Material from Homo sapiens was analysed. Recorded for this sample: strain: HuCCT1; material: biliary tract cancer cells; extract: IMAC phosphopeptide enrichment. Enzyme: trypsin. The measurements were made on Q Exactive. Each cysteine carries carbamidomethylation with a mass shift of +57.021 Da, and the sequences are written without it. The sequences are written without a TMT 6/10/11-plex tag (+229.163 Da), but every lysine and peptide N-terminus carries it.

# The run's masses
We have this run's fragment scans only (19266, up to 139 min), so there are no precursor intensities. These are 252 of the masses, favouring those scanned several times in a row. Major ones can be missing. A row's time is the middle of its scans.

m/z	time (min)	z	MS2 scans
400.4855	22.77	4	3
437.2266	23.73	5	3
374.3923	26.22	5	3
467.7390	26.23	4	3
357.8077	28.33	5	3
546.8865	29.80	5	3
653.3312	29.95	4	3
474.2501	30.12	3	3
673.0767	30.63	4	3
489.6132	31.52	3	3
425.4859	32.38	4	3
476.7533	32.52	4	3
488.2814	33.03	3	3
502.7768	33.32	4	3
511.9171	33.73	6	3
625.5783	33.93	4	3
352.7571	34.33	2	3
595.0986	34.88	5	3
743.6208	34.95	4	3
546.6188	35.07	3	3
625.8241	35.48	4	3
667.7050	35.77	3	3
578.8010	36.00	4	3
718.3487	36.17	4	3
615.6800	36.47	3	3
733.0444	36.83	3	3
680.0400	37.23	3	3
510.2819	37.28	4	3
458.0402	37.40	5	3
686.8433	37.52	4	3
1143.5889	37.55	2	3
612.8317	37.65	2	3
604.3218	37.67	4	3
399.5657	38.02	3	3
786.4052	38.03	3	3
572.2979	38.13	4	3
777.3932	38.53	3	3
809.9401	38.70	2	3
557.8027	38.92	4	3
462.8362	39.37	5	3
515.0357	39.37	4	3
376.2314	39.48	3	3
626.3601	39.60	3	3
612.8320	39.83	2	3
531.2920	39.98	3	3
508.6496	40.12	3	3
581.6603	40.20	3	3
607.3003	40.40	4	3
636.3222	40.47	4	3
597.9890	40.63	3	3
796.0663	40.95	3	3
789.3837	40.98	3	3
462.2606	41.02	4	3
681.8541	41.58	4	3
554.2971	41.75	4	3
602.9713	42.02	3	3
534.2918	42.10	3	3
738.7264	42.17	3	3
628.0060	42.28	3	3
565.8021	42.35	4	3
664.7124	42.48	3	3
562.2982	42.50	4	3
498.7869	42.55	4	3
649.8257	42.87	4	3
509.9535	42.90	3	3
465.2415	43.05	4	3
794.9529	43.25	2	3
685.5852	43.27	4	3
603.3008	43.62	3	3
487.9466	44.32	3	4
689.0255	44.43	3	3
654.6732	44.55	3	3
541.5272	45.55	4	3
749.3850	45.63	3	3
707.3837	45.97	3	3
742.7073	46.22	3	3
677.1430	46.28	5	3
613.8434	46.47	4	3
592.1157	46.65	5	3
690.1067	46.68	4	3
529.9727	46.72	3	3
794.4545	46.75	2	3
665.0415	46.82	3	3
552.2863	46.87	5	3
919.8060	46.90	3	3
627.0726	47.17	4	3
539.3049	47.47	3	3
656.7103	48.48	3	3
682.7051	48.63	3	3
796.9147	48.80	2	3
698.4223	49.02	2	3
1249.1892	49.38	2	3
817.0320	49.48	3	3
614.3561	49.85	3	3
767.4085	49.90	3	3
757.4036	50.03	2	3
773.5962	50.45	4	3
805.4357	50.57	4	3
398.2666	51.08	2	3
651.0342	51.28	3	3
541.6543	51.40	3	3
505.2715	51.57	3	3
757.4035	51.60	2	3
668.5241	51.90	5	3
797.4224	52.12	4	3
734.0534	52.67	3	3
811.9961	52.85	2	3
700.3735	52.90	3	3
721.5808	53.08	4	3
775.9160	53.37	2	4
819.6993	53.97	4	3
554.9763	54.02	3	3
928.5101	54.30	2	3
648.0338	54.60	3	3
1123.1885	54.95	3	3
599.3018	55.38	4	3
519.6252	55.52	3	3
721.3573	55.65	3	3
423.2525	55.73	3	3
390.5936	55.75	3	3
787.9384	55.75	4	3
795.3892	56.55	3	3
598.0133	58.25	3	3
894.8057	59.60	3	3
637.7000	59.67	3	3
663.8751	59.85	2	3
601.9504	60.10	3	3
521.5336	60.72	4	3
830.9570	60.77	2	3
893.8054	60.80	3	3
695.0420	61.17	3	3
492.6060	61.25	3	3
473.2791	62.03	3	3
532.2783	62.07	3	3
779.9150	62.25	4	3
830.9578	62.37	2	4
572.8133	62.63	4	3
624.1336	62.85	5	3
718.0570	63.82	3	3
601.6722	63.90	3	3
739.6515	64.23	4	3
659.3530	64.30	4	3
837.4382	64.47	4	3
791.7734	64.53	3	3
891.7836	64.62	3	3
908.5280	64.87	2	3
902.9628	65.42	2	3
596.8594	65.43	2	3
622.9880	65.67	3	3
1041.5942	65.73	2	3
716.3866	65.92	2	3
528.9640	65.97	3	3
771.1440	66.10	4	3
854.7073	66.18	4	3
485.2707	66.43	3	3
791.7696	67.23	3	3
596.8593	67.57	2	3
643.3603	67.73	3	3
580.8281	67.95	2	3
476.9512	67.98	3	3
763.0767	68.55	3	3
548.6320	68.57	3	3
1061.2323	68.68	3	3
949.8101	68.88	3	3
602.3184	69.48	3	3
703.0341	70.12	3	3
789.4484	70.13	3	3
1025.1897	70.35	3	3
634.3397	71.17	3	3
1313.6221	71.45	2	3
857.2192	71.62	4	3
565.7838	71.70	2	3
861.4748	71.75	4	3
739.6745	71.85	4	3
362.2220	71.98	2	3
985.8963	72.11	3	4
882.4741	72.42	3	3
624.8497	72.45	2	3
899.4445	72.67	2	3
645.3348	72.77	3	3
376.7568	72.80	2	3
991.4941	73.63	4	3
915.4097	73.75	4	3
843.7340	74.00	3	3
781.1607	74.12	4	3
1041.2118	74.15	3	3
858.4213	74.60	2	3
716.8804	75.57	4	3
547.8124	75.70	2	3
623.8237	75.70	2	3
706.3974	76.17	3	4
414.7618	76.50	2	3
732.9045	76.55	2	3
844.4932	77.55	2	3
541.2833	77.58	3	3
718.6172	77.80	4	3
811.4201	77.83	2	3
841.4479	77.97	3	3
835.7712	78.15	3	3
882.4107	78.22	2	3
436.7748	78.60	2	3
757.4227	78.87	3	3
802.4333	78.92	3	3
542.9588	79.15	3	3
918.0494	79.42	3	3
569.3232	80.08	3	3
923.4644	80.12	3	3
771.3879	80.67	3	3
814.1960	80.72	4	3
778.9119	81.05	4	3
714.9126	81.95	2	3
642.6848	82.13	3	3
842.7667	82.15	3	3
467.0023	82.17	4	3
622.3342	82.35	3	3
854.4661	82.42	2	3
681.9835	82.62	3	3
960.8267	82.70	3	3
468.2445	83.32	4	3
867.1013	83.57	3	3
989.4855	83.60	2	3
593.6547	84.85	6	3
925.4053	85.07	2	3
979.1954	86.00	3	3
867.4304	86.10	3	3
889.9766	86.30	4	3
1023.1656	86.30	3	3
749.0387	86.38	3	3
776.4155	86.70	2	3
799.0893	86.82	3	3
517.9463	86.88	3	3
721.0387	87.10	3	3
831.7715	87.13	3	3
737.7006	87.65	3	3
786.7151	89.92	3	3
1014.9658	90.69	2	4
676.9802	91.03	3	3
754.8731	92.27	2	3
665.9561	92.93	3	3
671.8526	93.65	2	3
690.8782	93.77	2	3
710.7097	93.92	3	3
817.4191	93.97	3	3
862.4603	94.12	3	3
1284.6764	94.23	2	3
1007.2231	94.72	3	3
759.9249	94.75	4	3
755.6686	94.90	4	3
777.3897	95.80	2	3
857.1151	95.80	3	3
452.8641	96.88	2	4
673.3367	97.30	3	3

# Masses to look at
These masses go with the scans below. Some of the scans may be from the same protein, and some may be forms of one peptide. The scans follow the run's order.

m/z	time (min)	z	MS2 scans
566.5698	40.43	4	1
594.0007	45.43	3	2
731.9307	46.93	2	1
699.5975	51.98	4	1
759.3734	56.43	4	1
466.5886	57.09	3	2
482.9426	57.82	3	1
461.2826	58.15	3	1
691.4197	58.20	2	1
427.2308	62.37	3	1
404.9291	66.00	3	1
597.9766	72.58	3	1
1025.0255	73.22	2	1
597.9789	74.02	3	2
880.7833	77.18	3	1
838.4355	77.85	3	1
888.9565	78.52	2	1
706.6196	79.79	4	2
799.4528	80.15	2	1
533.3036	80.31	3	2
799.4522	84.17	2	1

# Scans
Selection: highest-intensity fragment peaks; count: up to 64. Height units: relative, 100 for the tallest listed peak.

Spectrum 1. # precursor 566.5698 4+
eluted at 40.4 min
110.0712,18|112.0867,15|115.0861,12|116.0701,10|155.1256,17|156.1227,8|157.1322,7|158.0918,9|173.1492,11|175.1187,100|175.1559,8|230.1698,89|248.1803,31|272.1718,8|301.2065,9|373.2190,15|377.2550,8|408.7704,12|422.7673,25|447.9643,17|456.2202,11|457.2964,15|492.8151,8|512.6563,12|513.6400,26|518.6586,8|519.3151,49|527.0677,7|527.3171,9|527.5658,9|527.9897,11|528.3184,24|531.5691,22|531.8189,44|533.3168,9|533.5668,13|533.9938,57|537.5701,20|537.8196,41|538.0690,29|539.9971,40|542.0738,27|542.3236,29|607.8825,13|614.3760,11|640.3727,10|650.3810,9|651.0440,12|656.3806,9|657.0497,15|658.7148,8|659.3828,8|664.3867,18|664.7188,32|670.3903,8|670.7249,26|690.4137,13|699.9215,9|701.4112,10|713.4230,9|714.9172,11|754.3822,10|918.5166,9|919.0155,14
Matched peaks:
175.1187: y1
301.2065: b1
422.7673: b4++
457.2964: b7+++
518.6586: b9+++
658.7148: b12+++
158.0918: y1-NH3
542.0738: parent-H3PO4++++
112.0867: immonium R-NH3
230.1698: whole tag
542.3236: parent-H3PO4++++ M+1
Match: AGKEPAKPSPS[Phospho]RDR (possible, 50%) or AGKEPAKPS[Phospho]PSRDR (unlikely, 35%)
Same sequence; the site is what is uncertain.

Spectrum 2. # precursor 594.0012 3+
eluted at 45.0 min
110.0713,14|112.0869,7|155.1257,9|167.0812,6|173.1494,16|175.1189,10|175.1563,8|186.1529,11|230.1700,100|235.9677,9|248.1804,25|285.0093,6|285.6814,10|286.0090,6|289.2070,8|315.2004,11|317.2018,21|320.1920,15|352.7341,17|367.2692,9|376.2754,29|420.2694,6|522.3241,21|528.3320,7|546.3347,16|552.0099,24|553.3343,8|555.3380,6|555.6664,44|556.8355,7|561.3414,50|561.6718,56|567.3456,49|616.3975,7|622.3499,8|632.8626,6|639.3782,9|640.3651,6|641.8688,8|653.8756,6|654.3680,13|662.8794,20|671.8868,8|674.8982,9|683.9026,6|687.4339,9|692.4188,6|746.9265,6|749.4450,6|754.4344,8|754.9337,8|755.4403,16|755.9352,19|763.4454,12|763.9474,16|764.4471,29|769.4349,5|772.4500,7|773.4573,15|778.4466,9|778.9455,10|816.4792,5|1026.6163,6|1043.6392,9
Matched peaks:
376.2754: y1
352.7341: y4++
1043.6392: y7
522.3241: y7++
317.2018: b1
285.6814: b3++
616.3975: y3-NH3
687.4339: y4-NH3
816.4792: y5-NH3
1026.6163: y7-NH3
556.8355: y8-H3PO4++
553.3343: b3-NH3
639.3782: b4-H3PO4
320.1920: b4-H3PO4++
653.8756: b10-H3PO4++
289.2070: a1
561.3414: parent-H3PO4+++
112.0869: immonium R-NH3
230.1700: whole tag
561.6718: parent-H3PO4+++ M+1
Match: SPRS[Phospho]PLEATRK (confident, 99%)

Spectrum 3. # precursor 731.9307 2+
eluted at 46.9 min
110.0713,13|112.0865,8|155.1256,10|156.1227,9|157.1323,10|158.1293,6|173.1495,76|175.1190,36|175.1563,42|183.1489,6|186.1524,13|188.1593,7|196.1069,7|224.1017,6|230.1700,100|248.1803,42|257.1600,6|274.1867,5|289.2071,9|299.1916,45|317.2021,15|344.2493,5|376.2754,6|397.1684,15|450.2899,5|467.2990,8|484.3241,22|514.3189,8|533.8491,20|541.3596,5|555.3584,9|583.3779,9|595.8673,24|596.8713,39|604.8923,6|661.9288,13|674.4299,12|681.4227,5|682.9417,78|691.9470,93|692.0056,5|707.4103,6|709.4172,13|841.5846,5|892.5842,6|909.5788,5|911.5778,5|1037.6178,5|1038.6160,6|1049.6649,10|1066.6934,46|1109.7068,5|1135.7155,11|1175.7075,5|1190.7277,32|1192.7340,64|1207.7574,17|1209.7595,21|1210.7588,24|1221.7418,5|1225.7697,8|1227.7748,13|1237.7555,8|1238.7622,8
Matched peaks:
175.1190: y1
274.1867: y2
484.3241: y4
841.5846: y5
1066.6934: y7
533.8491: y7++
397.1684: b1
257.1600: y2-NH3
467.2990: y4-NH3
1049.6649: y7-NH3
682.9417: parent-H3PO4++
583.3779: internal PQK
892.5842: internal PQKPIV
112.0865: immonium R-NH3
230.1700: whole tag
Match: S[Phospho]PQKPIVR (confident, 99%)

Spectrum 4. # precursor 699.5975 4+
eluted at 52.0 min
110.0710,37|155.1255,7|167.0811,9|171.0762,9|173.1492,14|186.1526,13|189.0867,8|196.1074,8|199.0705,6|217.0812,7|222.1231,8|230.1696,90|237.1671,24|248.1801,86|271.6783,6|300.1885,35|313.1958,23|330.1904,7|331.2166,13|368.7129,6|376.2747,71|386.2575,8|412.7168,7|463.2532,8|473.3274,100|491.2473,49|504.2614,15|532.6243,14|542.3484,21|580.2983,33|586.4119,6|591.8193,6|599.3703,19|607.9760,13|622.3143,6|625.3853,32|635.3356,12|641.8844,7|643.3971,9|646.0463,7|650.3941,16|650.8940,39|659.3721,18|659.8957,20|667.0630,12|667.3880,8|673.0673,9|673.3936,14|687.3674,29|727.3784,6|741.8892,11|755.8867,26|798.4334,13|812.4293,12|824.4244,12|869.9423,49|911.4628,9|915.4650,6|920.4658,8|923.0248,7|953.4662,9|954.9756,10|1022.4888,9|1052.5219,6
Matched peaks: no ion series assigned
Match: no reliable match

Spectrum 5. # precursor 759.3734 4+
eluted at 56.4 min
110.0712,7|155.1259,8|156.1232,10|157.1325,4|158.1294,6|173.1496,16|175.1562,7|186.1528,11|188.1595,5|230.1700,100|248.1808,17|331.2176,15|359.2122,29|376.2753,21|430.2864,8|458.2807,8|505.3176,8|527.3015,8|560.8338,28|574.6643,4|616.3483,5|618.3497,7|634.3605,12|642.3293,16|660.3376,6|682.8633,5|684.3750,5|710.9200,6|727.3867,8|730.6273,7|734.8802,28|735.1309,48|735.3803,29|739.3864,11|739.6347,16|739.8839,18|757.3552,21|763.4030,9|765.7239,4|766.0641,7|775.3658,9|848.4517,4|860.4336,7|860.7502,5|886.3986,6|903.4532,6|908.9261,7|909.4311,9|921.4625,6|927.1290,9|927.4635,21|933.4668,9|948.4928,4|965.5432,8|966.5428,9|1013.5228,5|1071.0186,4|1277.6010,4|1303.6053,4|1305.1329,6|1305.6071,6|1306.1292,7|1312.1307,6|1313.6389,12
Matched peaks:
376.2753: y1
505.3176: y2
634.3605: y3
763.4030: y4
560.8338: y5++
618.3497: y6++
682.8633: y7++
574.6643: y8+++
684.3750: y11+++
727.3867: y12+++
765.7239: y13+++
359.2122: b1
458.2807: b2
616.3483: y3-H2O
527.3015: b3-H3PO4
642.3293: b4-H3PO4
757.3552: b5-H3PO4
886.3986: b6-H3PO4
908.9261: b12-H3PO4++
331.2176: a1
430.2864: a2
734.8802: parent-H3PO4++++
230.1700: whole tag
735.1309: parent-H3PO4++++ M+1
735.3803: parent-H3PO4++++ M+2
766.0641: y13+++ M+1
909.4311: b12-H3PO4++ M+1
Match: EVS[Phospho]DDEAEEKEDKEEEK (confident, 99%)

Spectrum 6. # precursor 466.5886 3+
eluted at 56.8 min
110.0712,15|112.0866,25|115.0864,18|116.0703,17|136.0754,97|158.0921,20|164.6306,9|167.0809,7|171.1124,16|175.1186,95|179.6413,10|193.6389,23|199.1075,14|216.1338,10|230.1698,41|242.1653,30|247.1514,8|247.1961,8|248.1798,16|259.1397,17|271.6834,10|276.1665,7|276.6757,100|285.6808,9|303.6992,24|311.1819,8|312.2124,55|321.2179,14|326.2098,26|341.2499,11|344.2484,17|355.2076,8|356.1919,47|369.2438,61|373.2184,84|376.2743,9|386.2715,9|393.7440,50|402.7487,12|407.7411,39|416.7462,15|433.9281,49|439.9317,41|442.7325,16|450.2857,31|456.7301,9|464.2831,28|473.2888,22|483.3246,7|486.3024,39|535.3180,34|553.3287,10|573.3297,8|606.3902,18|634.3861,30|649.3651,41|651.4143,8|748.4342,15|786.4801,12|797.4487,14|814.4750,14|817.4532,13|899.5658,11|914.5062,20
Matched peaks:
175.1186: y1
276.1665: y2
373.2184: y3
486.3024: y4
649.3651: y5
748.4342: y6
386.2715: b1
193.6389: b1++
483.3246: b2
242.1653: b2++
456.7301: b5++
158.0921: y1-NH3
259.1397: y2-NH3
355.2076: y3-H2O
356.1919: y3-NH3
817.4532: y7-H3PO4
914.5062: y8-H3PO4
276.6757: b3-H3PO4++
651.4143: b4-H3PO4
326.2098: b4-H3PO4++
814.4750: b5-H3PO4
407.7411: b5-H3PO4++
464.2831: b6-H3PO4++
433.9281: parent-H3PO4+++
171.1124: internal PT-CO
199.1075: internal PT
112.0866: immonium R-NH3
136.0754: immonium Y
230.1698: whole tag
Match: RPS[Phospho]VYLPTR (confident, 99%)

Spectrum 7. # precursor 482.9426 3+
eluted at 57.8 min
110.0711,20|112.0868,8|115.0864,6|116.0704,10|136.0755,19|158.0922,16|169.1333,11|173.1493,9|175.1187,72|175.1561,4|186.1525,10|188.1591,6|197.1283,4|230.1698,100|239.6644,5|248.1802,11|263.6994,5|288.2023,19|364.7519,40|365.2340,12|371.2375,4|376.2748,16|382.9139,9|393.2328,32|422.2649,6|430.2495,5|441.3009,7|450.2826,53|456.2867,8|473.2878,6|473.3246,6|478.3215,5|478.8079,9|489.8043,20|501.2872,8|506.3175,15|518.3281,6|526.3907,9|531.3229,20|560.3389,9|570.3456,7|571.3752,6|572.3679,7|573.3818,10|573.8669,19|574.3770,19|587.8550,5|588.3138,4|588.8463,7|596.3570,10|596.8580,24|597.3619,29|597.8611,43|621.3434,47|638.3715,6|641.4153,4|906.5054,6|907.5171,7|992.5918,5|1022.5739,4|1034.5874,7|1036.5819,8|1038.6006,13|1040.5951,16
Matched peaks:
175.1187: y1
288.2023: y2
393.2328: b1
506.3175: b2
621.3434: b3
489.8043: b4++
158.0922: y1-NH3
371.2375: y3-H3PO4
364.7519: y4-H3PO4++
422.2649: y5-H3PO4++
1036.5819: y6-H2O
478.8079: y6-H3PO4++
531.3229: b5-H3PO4++
365.2340: a1
478.3215: a2
450.2826: parent-H3PO4+++
473.2878: internal DK
112.0868: immonium R-NH3
136.0755: immonium Y
230.1698: whole tag
Match: YIDKT[Phospho]IR (confident, 99%)

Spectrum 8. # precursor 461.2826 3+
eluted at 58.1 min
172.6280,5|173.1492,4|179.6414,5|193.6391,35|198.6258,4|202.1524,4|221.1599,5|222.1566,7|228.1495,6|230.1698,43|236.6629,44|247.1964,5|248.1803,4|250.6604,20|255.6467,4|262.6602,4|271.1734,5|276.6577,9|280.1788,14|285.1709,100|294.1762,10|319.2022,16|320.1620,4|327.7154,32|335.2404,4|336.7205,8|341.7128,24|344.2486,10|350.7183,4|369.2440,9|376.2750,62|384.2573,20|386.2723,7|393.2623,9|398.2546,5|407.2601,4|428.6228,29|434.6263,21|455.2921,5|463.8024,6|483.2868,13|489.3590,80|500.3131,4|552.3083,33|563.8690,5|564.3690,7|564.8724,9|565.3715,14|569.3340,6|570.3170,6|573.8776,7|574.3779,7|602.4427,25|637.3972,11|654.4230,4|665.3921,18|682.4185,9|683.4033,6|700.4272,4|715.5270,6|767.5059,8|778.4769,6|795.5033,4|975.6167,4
Matched peaks:
376.2750: y1
489.3590: y2
602.4427: y3
715.5270: y4
386.2723: b1
193.6391: b1++
500.3131: b2
250.6604: b2++
483.2868: b2-NH3
569.3340: b3-H3PO4
285.1709: b3-H3PO4++
682.4185: b4-H3PO4
341.7128: b4-H3PO4++
795.5033: b5-H3PO4
398.2546: b5-H3PO4++
428.6228: parent-H3PO4+++
230.1698: whole tag
Match: RNS[Phospho]LILK (probable, 90%)

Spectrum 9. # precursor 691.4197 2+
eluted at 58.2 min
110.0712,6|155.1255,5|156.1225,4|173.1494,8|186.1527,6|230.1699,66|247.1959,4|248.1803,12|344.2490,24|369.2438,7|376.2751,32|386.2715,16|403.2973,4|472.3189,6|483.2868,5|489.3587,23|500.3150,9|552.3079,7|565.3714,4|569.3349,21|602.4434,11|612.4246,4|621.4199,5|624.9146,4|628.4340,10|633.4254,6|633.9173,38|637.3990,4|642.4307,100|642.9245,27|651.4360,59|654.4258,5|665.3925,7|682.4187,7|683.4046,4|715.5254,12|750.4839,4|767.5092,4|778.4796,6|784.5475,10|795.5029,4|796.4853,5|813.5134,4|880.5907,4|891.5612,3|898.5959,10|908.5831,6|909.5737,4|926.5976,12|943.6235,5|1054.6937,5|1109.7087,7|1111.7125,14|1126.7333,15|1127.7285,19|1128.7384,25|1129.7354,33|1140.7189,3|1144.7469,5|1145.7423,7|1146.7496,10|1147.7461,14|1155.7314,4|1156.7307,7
The same neutral mass as scan 8, in a different charge state and at about the same time. Shared peaks include that scan's b1, b2, y1, y2, y3 and y4.
Matched peaks:
376.2751: y1
489.3587: y2
602.4434: y3
715.5254: y4
386.2715: b1
500.3150: b2
784.5475: y5-H3PO4
898.5959: y6-H3PO4
483.2868: b2-NH3
569.3349: b3-H3PO4
795.5029: b5-H3PO4
908.5831: b6-H3PO4
472.3189: a2
642.4307: parent-H3PO4++
682.4187: parent-H2O++
230.1699: whole tag
Match: RNS[Phospho]LILK (probable, 90%)

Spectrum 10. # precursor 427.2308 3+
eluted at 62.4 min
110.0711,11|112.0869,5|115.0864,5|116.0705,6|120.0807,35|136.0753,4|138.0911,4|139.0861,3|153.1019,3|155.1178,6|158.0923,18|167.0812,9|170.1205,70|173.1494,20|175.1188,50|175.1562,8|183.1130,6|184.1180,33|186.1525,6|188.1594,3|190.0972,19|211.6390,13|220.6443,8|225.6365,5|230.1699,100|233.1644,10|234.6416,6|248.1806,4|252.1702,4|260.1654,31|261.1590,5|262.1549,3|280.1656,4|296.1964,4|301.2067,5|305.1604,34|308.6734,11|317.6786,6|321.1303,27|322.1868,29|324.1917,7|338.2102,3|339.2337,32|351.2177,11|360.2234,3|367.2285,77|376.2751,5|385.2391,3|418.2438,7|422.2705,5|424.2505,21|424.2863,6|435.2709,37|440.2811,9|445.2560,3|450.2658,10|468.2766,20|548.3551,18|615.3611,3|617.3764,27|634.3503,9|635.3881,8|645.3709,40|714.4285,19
Matched peaks:
175.1188: y1
322.1868: y2
435.2709: y3
548.3551: y4
367.2285: b1
184.1180: b1++
468.2766: b2
234.6416: b2++
158.0923: y1-NH3
305.1604: y2-NH3
418.2438: y3-NH3
617.3764: y5-H3PO4
714.4285: y6-H3PO4
450.2658: b2-H2O
225.6365: b2-H2O++
634.3503: b4-H3PO4
317.6786: b4-H3PO4++
339.2337: a1
440.2811: a2
233.1644: internal IF-CO
261.1590: internal IF
110.0711: immonium H
112.0869: immonium R-NH3
120.0807: immonium F
230.1699: whole tag
Match: HTPS[Phospho]IIFR (confident, 98%)

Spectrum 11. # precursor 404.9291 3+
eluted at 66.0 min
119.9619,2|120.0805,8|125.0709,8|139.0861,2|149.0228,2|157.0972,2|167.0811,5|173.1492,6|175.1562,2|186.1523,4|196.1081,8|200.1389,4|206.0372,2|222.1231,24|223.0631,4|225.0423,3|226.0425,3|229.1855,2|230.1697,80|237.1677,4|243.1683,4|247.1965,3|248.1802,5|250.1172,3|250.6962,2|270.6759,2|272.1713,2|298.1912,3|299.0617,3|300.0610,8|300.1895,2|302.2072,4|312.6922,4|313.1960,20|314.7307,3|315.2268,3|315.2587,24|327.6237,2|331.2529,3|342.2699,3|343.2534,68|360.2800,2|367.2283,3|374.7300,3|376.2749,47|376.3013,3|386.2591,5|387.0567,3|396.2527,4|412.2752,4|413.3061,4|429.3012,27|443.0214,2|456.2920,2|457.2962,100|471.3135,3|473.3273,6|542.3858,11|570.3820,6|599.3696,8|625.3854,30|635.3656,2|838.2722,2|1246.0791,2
Matched peaks: no ion series assigned
Match: none found

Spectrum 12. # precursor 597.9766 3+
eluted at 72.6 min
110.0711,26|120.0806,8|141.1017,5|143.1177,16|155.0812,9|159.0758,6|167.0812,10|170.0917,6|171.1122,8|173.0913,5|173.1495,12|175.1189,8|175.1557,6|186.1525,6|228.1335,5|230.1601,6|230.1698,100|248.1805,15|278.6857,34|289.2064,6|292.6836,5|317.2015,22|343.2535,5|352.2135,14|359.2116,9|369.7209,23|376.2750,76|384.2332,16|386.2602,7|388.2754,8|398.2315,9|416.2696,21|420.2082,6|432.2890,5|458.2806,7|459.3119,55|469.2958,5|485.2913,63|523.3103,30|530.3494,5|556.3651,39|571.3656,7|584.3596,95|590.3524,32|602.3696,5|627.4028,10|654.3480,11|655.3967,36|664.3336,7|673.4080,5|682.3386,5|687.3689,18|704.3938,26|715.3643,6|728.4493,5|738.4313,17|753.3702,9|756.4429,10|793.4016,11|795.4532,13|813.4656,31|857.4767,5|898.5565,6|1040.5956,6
Matched peaks:
376.2750: y1
523.3103: y2
654.3480: y3
317.2015: b1
416.2696: b2
682.3386: b4
753.3702: b5
459.3119: y2-CH4SO
590.3524: y3-CH4SO
704.3938: y4-CH4SO
485.2913: b3-H3PO4
584.3596: b4-H3PO4
655.3967: b5-H3PO4
756.4429: b6-H3PO4
813.4656: b7-H3PO4
1040.5956: b9-H3PO4
289.2064: a1
388.2754: a2
230.1698: whole tag
Match: SVS[Phospho]VATGLNMM[Oxidation]K (confident, 98%)

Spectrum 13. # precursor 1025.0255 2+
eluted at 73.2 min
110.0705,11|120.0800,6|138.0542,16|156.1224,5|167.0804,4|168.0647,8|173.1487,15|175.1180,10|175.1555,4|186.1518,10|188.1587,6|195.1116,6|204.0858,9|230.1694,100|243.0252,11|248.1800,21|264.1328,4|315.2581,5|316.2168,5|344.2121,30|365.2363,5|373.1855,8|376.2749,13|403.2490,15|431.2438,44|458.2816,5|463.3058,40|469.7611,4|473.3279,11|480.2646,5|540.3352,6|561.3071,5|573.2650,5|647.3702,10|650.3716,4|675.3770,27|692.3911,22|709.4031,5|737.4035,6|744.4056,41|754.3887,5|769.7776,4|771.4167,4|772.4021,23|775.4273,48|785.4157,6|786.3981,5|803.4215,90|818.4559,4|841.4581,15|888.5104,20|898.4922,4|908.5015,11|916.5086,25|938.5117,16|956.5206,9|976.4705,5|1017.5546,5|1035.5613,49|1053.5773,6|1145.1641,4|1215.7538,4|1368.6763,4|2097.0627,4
Matched peaks:
376.2749: y1
463.3058: y2
344.2121: b1
431.2438: b2
803.4215: b5
916.5086: b6
561.3071: y3-NH3
744.4056: y5-H3PO4
841.4581: y6-H3PO4
938.5117: y7-H3PO4
469.7611: y7-H3PO4++
1035.5613: y8-H3PO4
785.4157: b5-H2O
786.3981: b5-NH3
898.4922: b6-H2O
316.2168: a1
403.2490: a2
775.4273: a5
888.5104: a6
195.1116: internal PP
373.1855: internal PFQ
120.0800: immonium F
230.1694: whole tag
Match: NSPFQIPPPS[Phospho]PDSK (confident, 99%)

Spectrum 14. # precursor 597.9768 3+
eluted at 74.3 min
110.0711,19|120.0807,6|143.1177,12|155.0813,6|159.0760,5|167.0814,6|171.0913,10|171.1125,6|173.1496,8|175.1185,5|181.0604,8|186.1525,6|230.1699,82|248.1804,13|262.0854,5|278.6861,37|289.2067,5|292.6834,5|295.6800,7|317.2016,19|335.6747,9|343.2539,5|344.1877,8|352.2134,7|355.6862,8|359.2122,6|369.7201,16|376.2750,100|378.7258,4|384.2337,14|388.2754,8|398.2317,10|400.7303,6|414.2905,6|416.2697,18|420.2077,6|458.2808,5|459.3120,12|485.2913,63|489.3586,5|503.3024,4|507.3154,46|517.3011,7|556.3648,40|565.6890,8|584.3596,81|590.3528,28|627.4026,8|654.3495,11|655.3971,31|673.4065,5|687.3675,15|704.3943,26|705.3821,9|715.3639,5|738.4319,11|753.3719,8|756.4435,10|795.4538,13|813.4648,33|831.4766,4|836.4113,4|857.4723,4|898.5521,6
The same precursor as scan 12, but 2 min later. A modification may sit on another residue here, which would move the fragments between the two sites. Shared peaks include that scan's b1, b2, b5, y1 and y3.
Matched peaks:
376.2750: y1
507.3154: y2
654.3495: y3
317.2016: b1
416.2697: b2
753.3719: b5
590.3528: y3-CH4SO
704.3943: y4-CH4SO
485.2913: b3-H3PO4
584.3596: b4-H3PO4
655.3971: b5-H3PO4
756.4435: b6-H3PO4
836.4113: b6-H2O
813.4648: b7-H3PO4
289.2067: a1
388.2754: a2
143.1177: internal VA-CO
159.0760: internal TG
171.1125: internal VA
262.0854: internal NM[Oxidation]
230.1699: whole tag
Match: SVS[Phospho]VATGLNM[Oxidation]MK (confident, 99%)

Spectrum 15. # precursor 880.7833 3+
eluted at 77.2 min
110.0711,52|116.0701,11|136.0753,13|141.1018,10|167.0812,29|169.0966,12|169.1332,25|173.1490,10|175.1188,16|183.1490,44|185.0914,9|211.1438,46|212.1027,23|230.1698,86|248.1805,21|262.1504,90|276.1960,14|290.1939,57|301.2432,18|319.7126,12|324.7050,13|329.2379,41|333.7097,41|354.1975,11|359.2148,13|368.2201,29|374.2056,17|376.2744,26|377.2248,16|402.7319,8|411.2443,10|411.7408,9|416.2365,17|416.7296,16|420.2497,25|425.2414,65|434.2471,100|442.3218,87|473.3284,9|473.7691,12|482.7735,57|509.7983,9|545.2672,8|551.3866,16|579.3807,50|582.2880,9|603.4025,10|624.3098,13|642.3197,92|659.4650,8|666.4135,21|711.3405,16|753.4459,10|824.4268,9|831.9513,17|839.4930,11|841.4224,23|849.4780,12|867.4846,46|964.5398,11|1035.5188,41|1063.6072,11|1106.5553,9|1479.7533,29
Matched peaks:
175.1188: y1
262.1504: y2
545.2672: y5
642.3197: y6
329.2379: b1
442.3218: b2
579.3807: b3
290.1939: b3++
666.4135: b4
333.7097: b4++
753.4459: b5
377.2248: b5++
867.4846: b6
434.2471: b6++
964.5398: b7
482.7735: b7++
1063.6072: b8
624.3098: y6-H2O
711.3405: y7-H3PO4
824.4268: y8-H3PO4
1035.5188: y10-H3PO4
1106.5553: y11-H3PO4
1479.7533: y14-H3PO4
324.7050: b4-H2O++
368.2201: b5-H2O++
849.4780: b6-H2O
425.2414: b6-H2O++
473.7691: b7-H2O++
301.2432: a1
551.3866: a3
839.4930: a6
141.1018: internal AP-CO
169.0966: internal AP
183.1490: internal PL-CO
211.1438: internal PL
212.1027: internal NP
374.2056: internal PLY
110.0711: immonium H
136.0753: immonium Y
230.1698: whole tag
Match: VLHSSNPVPLYAPNLS[Phospho]PPADSR (confident, 99%)

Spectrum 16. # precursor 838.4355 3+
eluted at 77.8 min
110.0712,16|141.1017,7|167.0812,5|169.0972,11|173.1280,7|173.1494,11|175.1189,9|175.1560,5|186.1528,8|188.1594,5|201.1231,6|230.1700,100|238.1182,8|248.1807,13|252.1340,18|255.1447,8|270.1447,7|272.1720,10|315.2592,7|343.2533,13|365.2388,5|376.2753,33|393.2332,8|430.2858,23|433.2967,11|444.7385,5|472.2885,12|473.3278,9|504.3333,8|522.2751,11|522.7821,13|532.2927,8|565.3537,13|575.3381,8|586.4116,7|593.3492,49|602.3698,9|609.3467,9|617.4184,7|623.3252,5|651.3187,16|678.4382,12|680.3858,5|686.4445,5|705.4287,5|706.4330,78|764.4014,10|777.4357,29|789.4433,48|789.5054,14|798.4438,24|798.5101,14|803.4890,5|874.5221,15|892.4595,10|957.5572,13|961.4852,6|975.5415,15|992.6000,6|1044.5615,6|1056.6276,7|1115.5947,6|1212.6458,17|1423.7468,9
Matched peaks:
175.1189: y1
272.1720: y2
472.2885: y4
609.3467: y5
680.3858: y6
777.4357: y7
975.5415: y9
343.2533: b1
430.2858: b2
593.3492: b3
706.4330: b4
803.4890: b5
874.5221: b6
255.1447: y2-NH3
1044.5615: y10-H3PO4
522.7821: y10-H3PO4++
1115.5947: y11-H3PO4
1212.6458: y12-H3PO4
575.3381: b3-H2O
957.5572: b7-H2O
1056.6276: b8-H2O
315.2592: a1
565.3537: a3
678.4382: a4
141.1017: internal PA-CO
169.0972: internal PA
173.1280: internal TV-CO
201.1231: internal TV
252.1340: internal PAT-H2O
270.1447: internal PAT
110.0712: immonium H
230.1700: whole tag
Match: LSYLPATVEPAS[Phospho]PTPAHSLPR (probable, 95%)

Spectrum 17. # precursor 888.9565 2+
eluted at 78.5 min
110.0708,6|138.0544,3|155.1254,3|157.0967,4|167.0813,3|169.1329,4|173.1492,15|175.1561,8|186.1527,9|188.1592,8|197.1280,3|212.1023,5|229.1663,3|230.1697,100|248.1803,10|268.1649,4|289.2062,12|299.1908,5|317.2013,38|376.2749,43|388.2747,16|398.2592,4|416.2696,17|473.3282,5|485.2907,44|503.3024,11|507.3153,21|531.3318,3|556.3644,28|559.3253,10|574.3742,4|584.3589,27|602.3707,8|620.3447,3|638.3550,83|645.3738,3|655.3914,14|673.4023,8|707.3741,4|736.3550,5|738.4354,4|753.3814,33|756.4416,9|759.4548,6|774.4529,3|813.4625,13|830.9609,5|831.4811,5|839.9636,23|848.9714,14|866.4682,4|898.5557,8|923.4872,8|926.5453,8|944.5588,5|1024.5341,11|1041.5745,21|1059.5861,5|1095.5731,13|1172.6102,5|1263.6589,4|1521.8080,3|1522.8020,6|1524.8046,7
Against scan 12, this peptide measures about 15.01 Da lighter. Recurring here: scan 12's b1, b2 and y1.
Matched peaks:
376.2749: y1
507.3153: y2
638.3550: y3
753.3814: y4
866.4682: y5
923.4872: y6
317.2013: b1
416.2696: b2
503.3024: b3
602.3707: b4
673.4023: b5
1024.5341: b8
620.3447: y3-H2O
736.3550: y4-NH3
1263.6589: y10-H3PO4
398.2592: b2-H2O
485.2907: b3-H2O
584.3589: b4-H2O
655.3914: b5-H2O
756.4416: b6-H3PO4
813.4625: b7-H3PO4
926.5453: b8-H3PO4
1041.5745: b9-H3PO4
1172.6102: b10-H3PO4
289.2062: a1
388.2747: a2
574.3742: a4
839.9636: parent-H3PO4++
230.1697: whole tag
Match: SVSVAT[Phospho]GLN[Deamidated]MMK (probable, 90%)

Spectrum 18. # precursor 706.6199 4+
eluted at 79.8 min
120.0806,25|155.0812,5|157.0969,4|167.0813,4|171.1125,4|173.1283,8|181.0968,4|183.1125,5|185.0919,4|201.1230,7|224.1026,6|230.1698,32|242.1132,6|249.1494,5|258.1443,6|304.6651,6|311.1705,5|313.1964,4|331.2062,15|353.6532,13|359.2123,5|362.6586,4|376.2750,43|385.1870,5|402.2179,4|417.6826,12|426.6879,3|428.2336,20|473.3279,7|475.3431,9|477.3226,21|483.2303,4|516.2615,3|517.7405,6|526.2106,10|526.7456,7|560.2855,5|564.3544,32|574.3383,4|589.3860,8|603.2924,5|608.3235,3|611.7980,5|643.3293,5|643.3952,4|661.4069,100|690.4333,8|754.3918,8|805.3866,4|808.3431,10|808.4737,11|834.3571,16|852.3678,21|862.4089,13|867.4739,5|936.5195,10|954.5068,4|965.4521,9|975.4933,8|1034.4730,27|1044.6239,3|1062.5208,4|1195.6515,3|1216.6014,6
Matched peaks:
376.2750: y1
475.3431: y2
589.3860: y3
690.4333: y4
1044.6239: y8
402.2179: b2
516.2615: b4
603.2924: b5
805.3866: b7
862.4089: b8
975.4933: b9
1062.5208: b10
1216.6014: b12-H3PO4
230.1698: whole tag
Match: GDGGSTTGLSAT[Phospho]PPASLPGSLTNVK (likely, 80%) or GDGGSTTGLSATPPAS[Phospho]LPGSLTNVK (unlikely, 10%)
Same sequence; the site is what is uncertain.

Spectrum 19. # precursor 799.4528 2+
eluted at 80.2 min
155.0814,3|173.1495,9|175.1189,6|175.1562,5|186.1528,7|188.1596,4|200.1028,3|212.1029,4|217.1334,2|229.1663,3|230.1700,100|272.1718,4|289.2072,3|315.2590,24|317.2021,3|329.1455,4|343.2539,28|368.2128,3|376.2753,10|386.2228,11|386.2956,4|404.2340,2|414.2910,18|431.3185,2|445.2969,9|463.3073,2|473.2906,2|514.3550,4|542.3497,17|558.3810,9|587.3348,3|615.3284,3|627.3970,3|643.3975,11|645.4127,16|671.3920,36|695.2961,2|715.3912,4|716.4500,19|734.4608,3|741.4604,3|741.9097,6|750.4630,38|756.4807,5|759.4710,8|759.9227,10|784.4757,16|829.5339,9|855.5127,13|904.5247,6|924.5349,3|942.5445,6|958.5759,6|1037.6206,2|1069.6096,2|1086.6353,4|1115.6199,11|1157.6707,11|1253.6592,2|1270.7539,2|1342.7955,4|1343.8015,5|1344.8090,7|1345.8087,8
Matched peaks:
376.2753: y1
343.2539: b1
414.2910: b2
542.3497: b3
671.3920: b4
784.4757: b5
855.5127: b6
942.5445: b7
445.2969: y2-H3PO4
558.3810: y3-H3PO4
645.4127: y4-H3PO4
716.4500: y5-H3PO4
829.5339: y6-H3PO4
958.5759: y7-H3PO4
1086.6353: y8-H3PO4
1157.6707: y9-H3PO4
924.5349: b7-H2O
1037.6206: b8-H2O
315.2590: a1
386.2956: a2
514.3550: a3
643.3975: a4
756.4807: a5
750.4630: parent-H3PO4++
200.1028: internal AQ
329.1455: internal AQE
230.1700: whole tag
Match: IAQEIASLS[Phospho]K (probable, 95%)

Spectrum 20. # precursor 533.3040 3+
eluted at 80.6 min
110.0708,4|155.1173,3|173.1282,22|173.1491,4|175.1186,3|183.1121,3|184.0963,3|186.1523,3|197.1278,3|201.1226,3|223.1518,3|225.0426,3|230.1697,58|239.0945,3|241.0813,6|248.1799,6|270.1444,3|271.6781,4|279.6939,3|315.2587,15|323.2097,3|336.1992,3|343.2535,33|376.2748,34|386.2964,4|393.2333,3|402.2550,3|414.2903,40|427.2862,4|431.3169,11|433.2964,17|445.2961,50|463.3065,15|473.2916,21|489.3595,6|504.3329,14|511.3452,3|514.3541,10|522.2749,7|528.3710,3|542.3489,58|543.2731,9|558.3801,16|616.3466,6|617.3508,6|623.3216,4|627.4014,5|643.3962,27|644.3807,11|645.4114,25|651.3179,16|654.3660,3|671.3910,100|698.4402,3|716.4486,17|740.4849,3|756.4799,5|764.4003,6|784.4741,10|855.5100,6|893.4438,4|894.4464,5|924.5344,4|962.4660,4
The same neutral mass as scan 19, at another charge and at about the same time. Shared peaks include scan 19's b1, b2, b3, b4, b5, b6 and y1.
Matched peaks:
376.2748: y1
543.2731: y2
343.2535: b1
414.2903: b2
542.3489: b3
671.3910: b4
784.4741: b5
855.5100: b6
445.2961: y2-H3PO4
223.1518: y2-H3PO4++
558.3801: y3-H3PO4
279.6939: y3-H3PO4++
645.4114: y4-H3PO4
323.2097: y4-H3PO4++
716.4486: y5-H3PO4
654.3660: b4-NH3
924.5344: b7-H2O
315.2587: a1
386.2964: a2
514.3541: a3
643.3962: a4
756.4799: a5
173.1282: internal SL-CO
183.1121: internal SL-H2O
201.1226: internal SL
230.1697: whole tag
Match: IAQEIASLS[Phospho]K (confident, 99%)

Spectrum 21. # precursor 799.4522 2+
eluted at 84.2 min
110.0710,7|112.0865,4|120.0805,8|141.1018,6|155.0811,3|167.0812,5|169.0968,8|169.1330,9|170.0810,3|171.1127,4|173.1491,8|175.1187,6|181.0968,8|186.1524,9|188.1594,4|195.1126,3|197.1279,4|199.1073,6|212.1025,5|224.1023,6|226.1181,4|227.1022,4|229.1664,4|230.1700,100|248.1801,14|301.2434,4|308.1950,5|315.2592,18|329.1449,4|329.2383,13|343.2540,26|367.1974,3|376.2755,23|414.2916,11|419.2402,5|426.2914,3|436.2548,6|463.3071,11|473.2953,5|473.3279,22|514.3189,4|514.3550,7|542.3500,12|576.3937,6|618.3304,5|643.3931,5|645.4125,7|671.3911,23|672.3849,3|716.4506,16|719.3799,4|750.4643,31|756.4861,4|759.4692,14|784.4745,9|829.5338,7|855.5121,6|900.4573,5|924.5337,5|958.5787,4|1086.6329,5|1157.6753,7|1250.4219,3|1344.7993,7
The same neutral mass as scan 20, at another charge, but 4 min later. A modification may sit on another residue here, which would move the fragments between the two sites. Recurring here: scan 20's b1, b2, b3, b4, b5, b6 and y1.
Matched peaks:
376.2755: y1
463.3071: y2
576.3937: y3
343.2540: b1
414.2916: b2
542.3500: b3
671.3911: b4
784.4745: b5
855.5121: b6
645.4125: y4-H3PO4
716.4506: y5-H3PO4
829.5338: y6-H3PO4
958.5787: y7-H3PO4
1086.6329: y8-H3PO4
1157.6753: y9-H3PO4
924.5337: b7-H3PO4
315.2592: a1
514.3550: a3
643.3931: a4
756.4861: a5
750.4643: parent-H3PO4++
329.1449: internal AQE
230.1700: whole tag
Match: IAQEIAS[Phospho]LSK (confident, 99%)

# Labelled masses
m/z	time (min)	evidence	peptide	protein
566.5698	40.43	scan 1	AGKEPAKPSPS[Phospho]RDR (site uncertain)	RALBP1
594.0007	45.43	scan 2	SPRS[Phospho]PLEATRK	ZNF592
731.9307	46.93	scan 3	S[Phospho]PQKPIVR	BRAF
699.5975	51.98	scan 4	unassigned	-
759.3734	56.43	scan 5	EVS[Phospho]DDEAEEKEDKEEEK	HSP90AA1
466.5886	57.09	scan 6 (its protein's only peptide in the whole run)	RPS[Phospho]VYLPTR	DDA1 (rests on one peptide)
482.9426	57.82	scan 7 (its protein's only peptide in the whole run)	YIDKT[Phospho]IR	LSM7 (rests on one peptide)
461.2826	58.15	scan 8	RNS[Phospho]LILK	-
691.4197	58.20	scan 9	RNS[Phospho]LILK	-
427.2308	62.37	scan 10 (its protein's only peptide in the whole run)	HTPS[Phospho]IIFR	PRRG4 (rests on one peptide)
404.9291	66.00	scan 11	unassigned	-
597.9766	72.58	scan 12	SVS[Phospho]VATGLNMM[Oxidation]K	BAIAP2L1
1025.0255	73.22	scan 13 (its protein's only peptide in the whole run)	NSPFQIPPPS[Phospho]PDSK	PPFIBP1 (rests on one peptide)
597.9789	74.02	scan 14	SVS[Phospho]VATGLNM[Oxidation]MK	BAIAP2L1
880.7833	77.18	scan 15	VLHSSNPVPLYAPNLS[Phospho]PPADSR	ZNF592
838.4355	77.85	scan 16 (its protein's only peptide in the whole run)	LSYLPATVEPAS[Phospho]PTPAHSLPR	SPHK2 (rests on one peptide)
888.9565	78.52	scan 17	SVSVAT[Phospho]GLN[Deamidated]MMK	BAIAP2L1
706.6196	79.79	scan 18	GDGGSTTGLSAT[Phospho]PPASLPGSLTNVK (site uncertain)	BRAF
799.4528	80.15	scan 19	IAQEIASLS[Phospho]K	RALBP1
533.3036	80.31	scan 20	IAQEIASLS[Phospho]K	RALBP1
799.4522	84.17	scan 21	IAQEIAS[Phospho]LSK	RALBP1

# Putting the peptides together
- Scans 1, 19, 20 and 21: 2 peptides of RalA-binding protein 1 (RALBP1, Q15311). These scans cover residues 455-464 and 637-650 of its 655 residues.
- Scans 2 and 15: 2 peptides of Zinc finger protein 592 (ZNF592, Q92610). These scans cover residues 331-341 and 558-579 of its 1267 residues.
- Scans 3 and 18: 2 peptides of Serine/threonine-protein kinase B-raf (BRAF, P15056). These scans cover residues 151-158 and 390-414 of its 766 residues.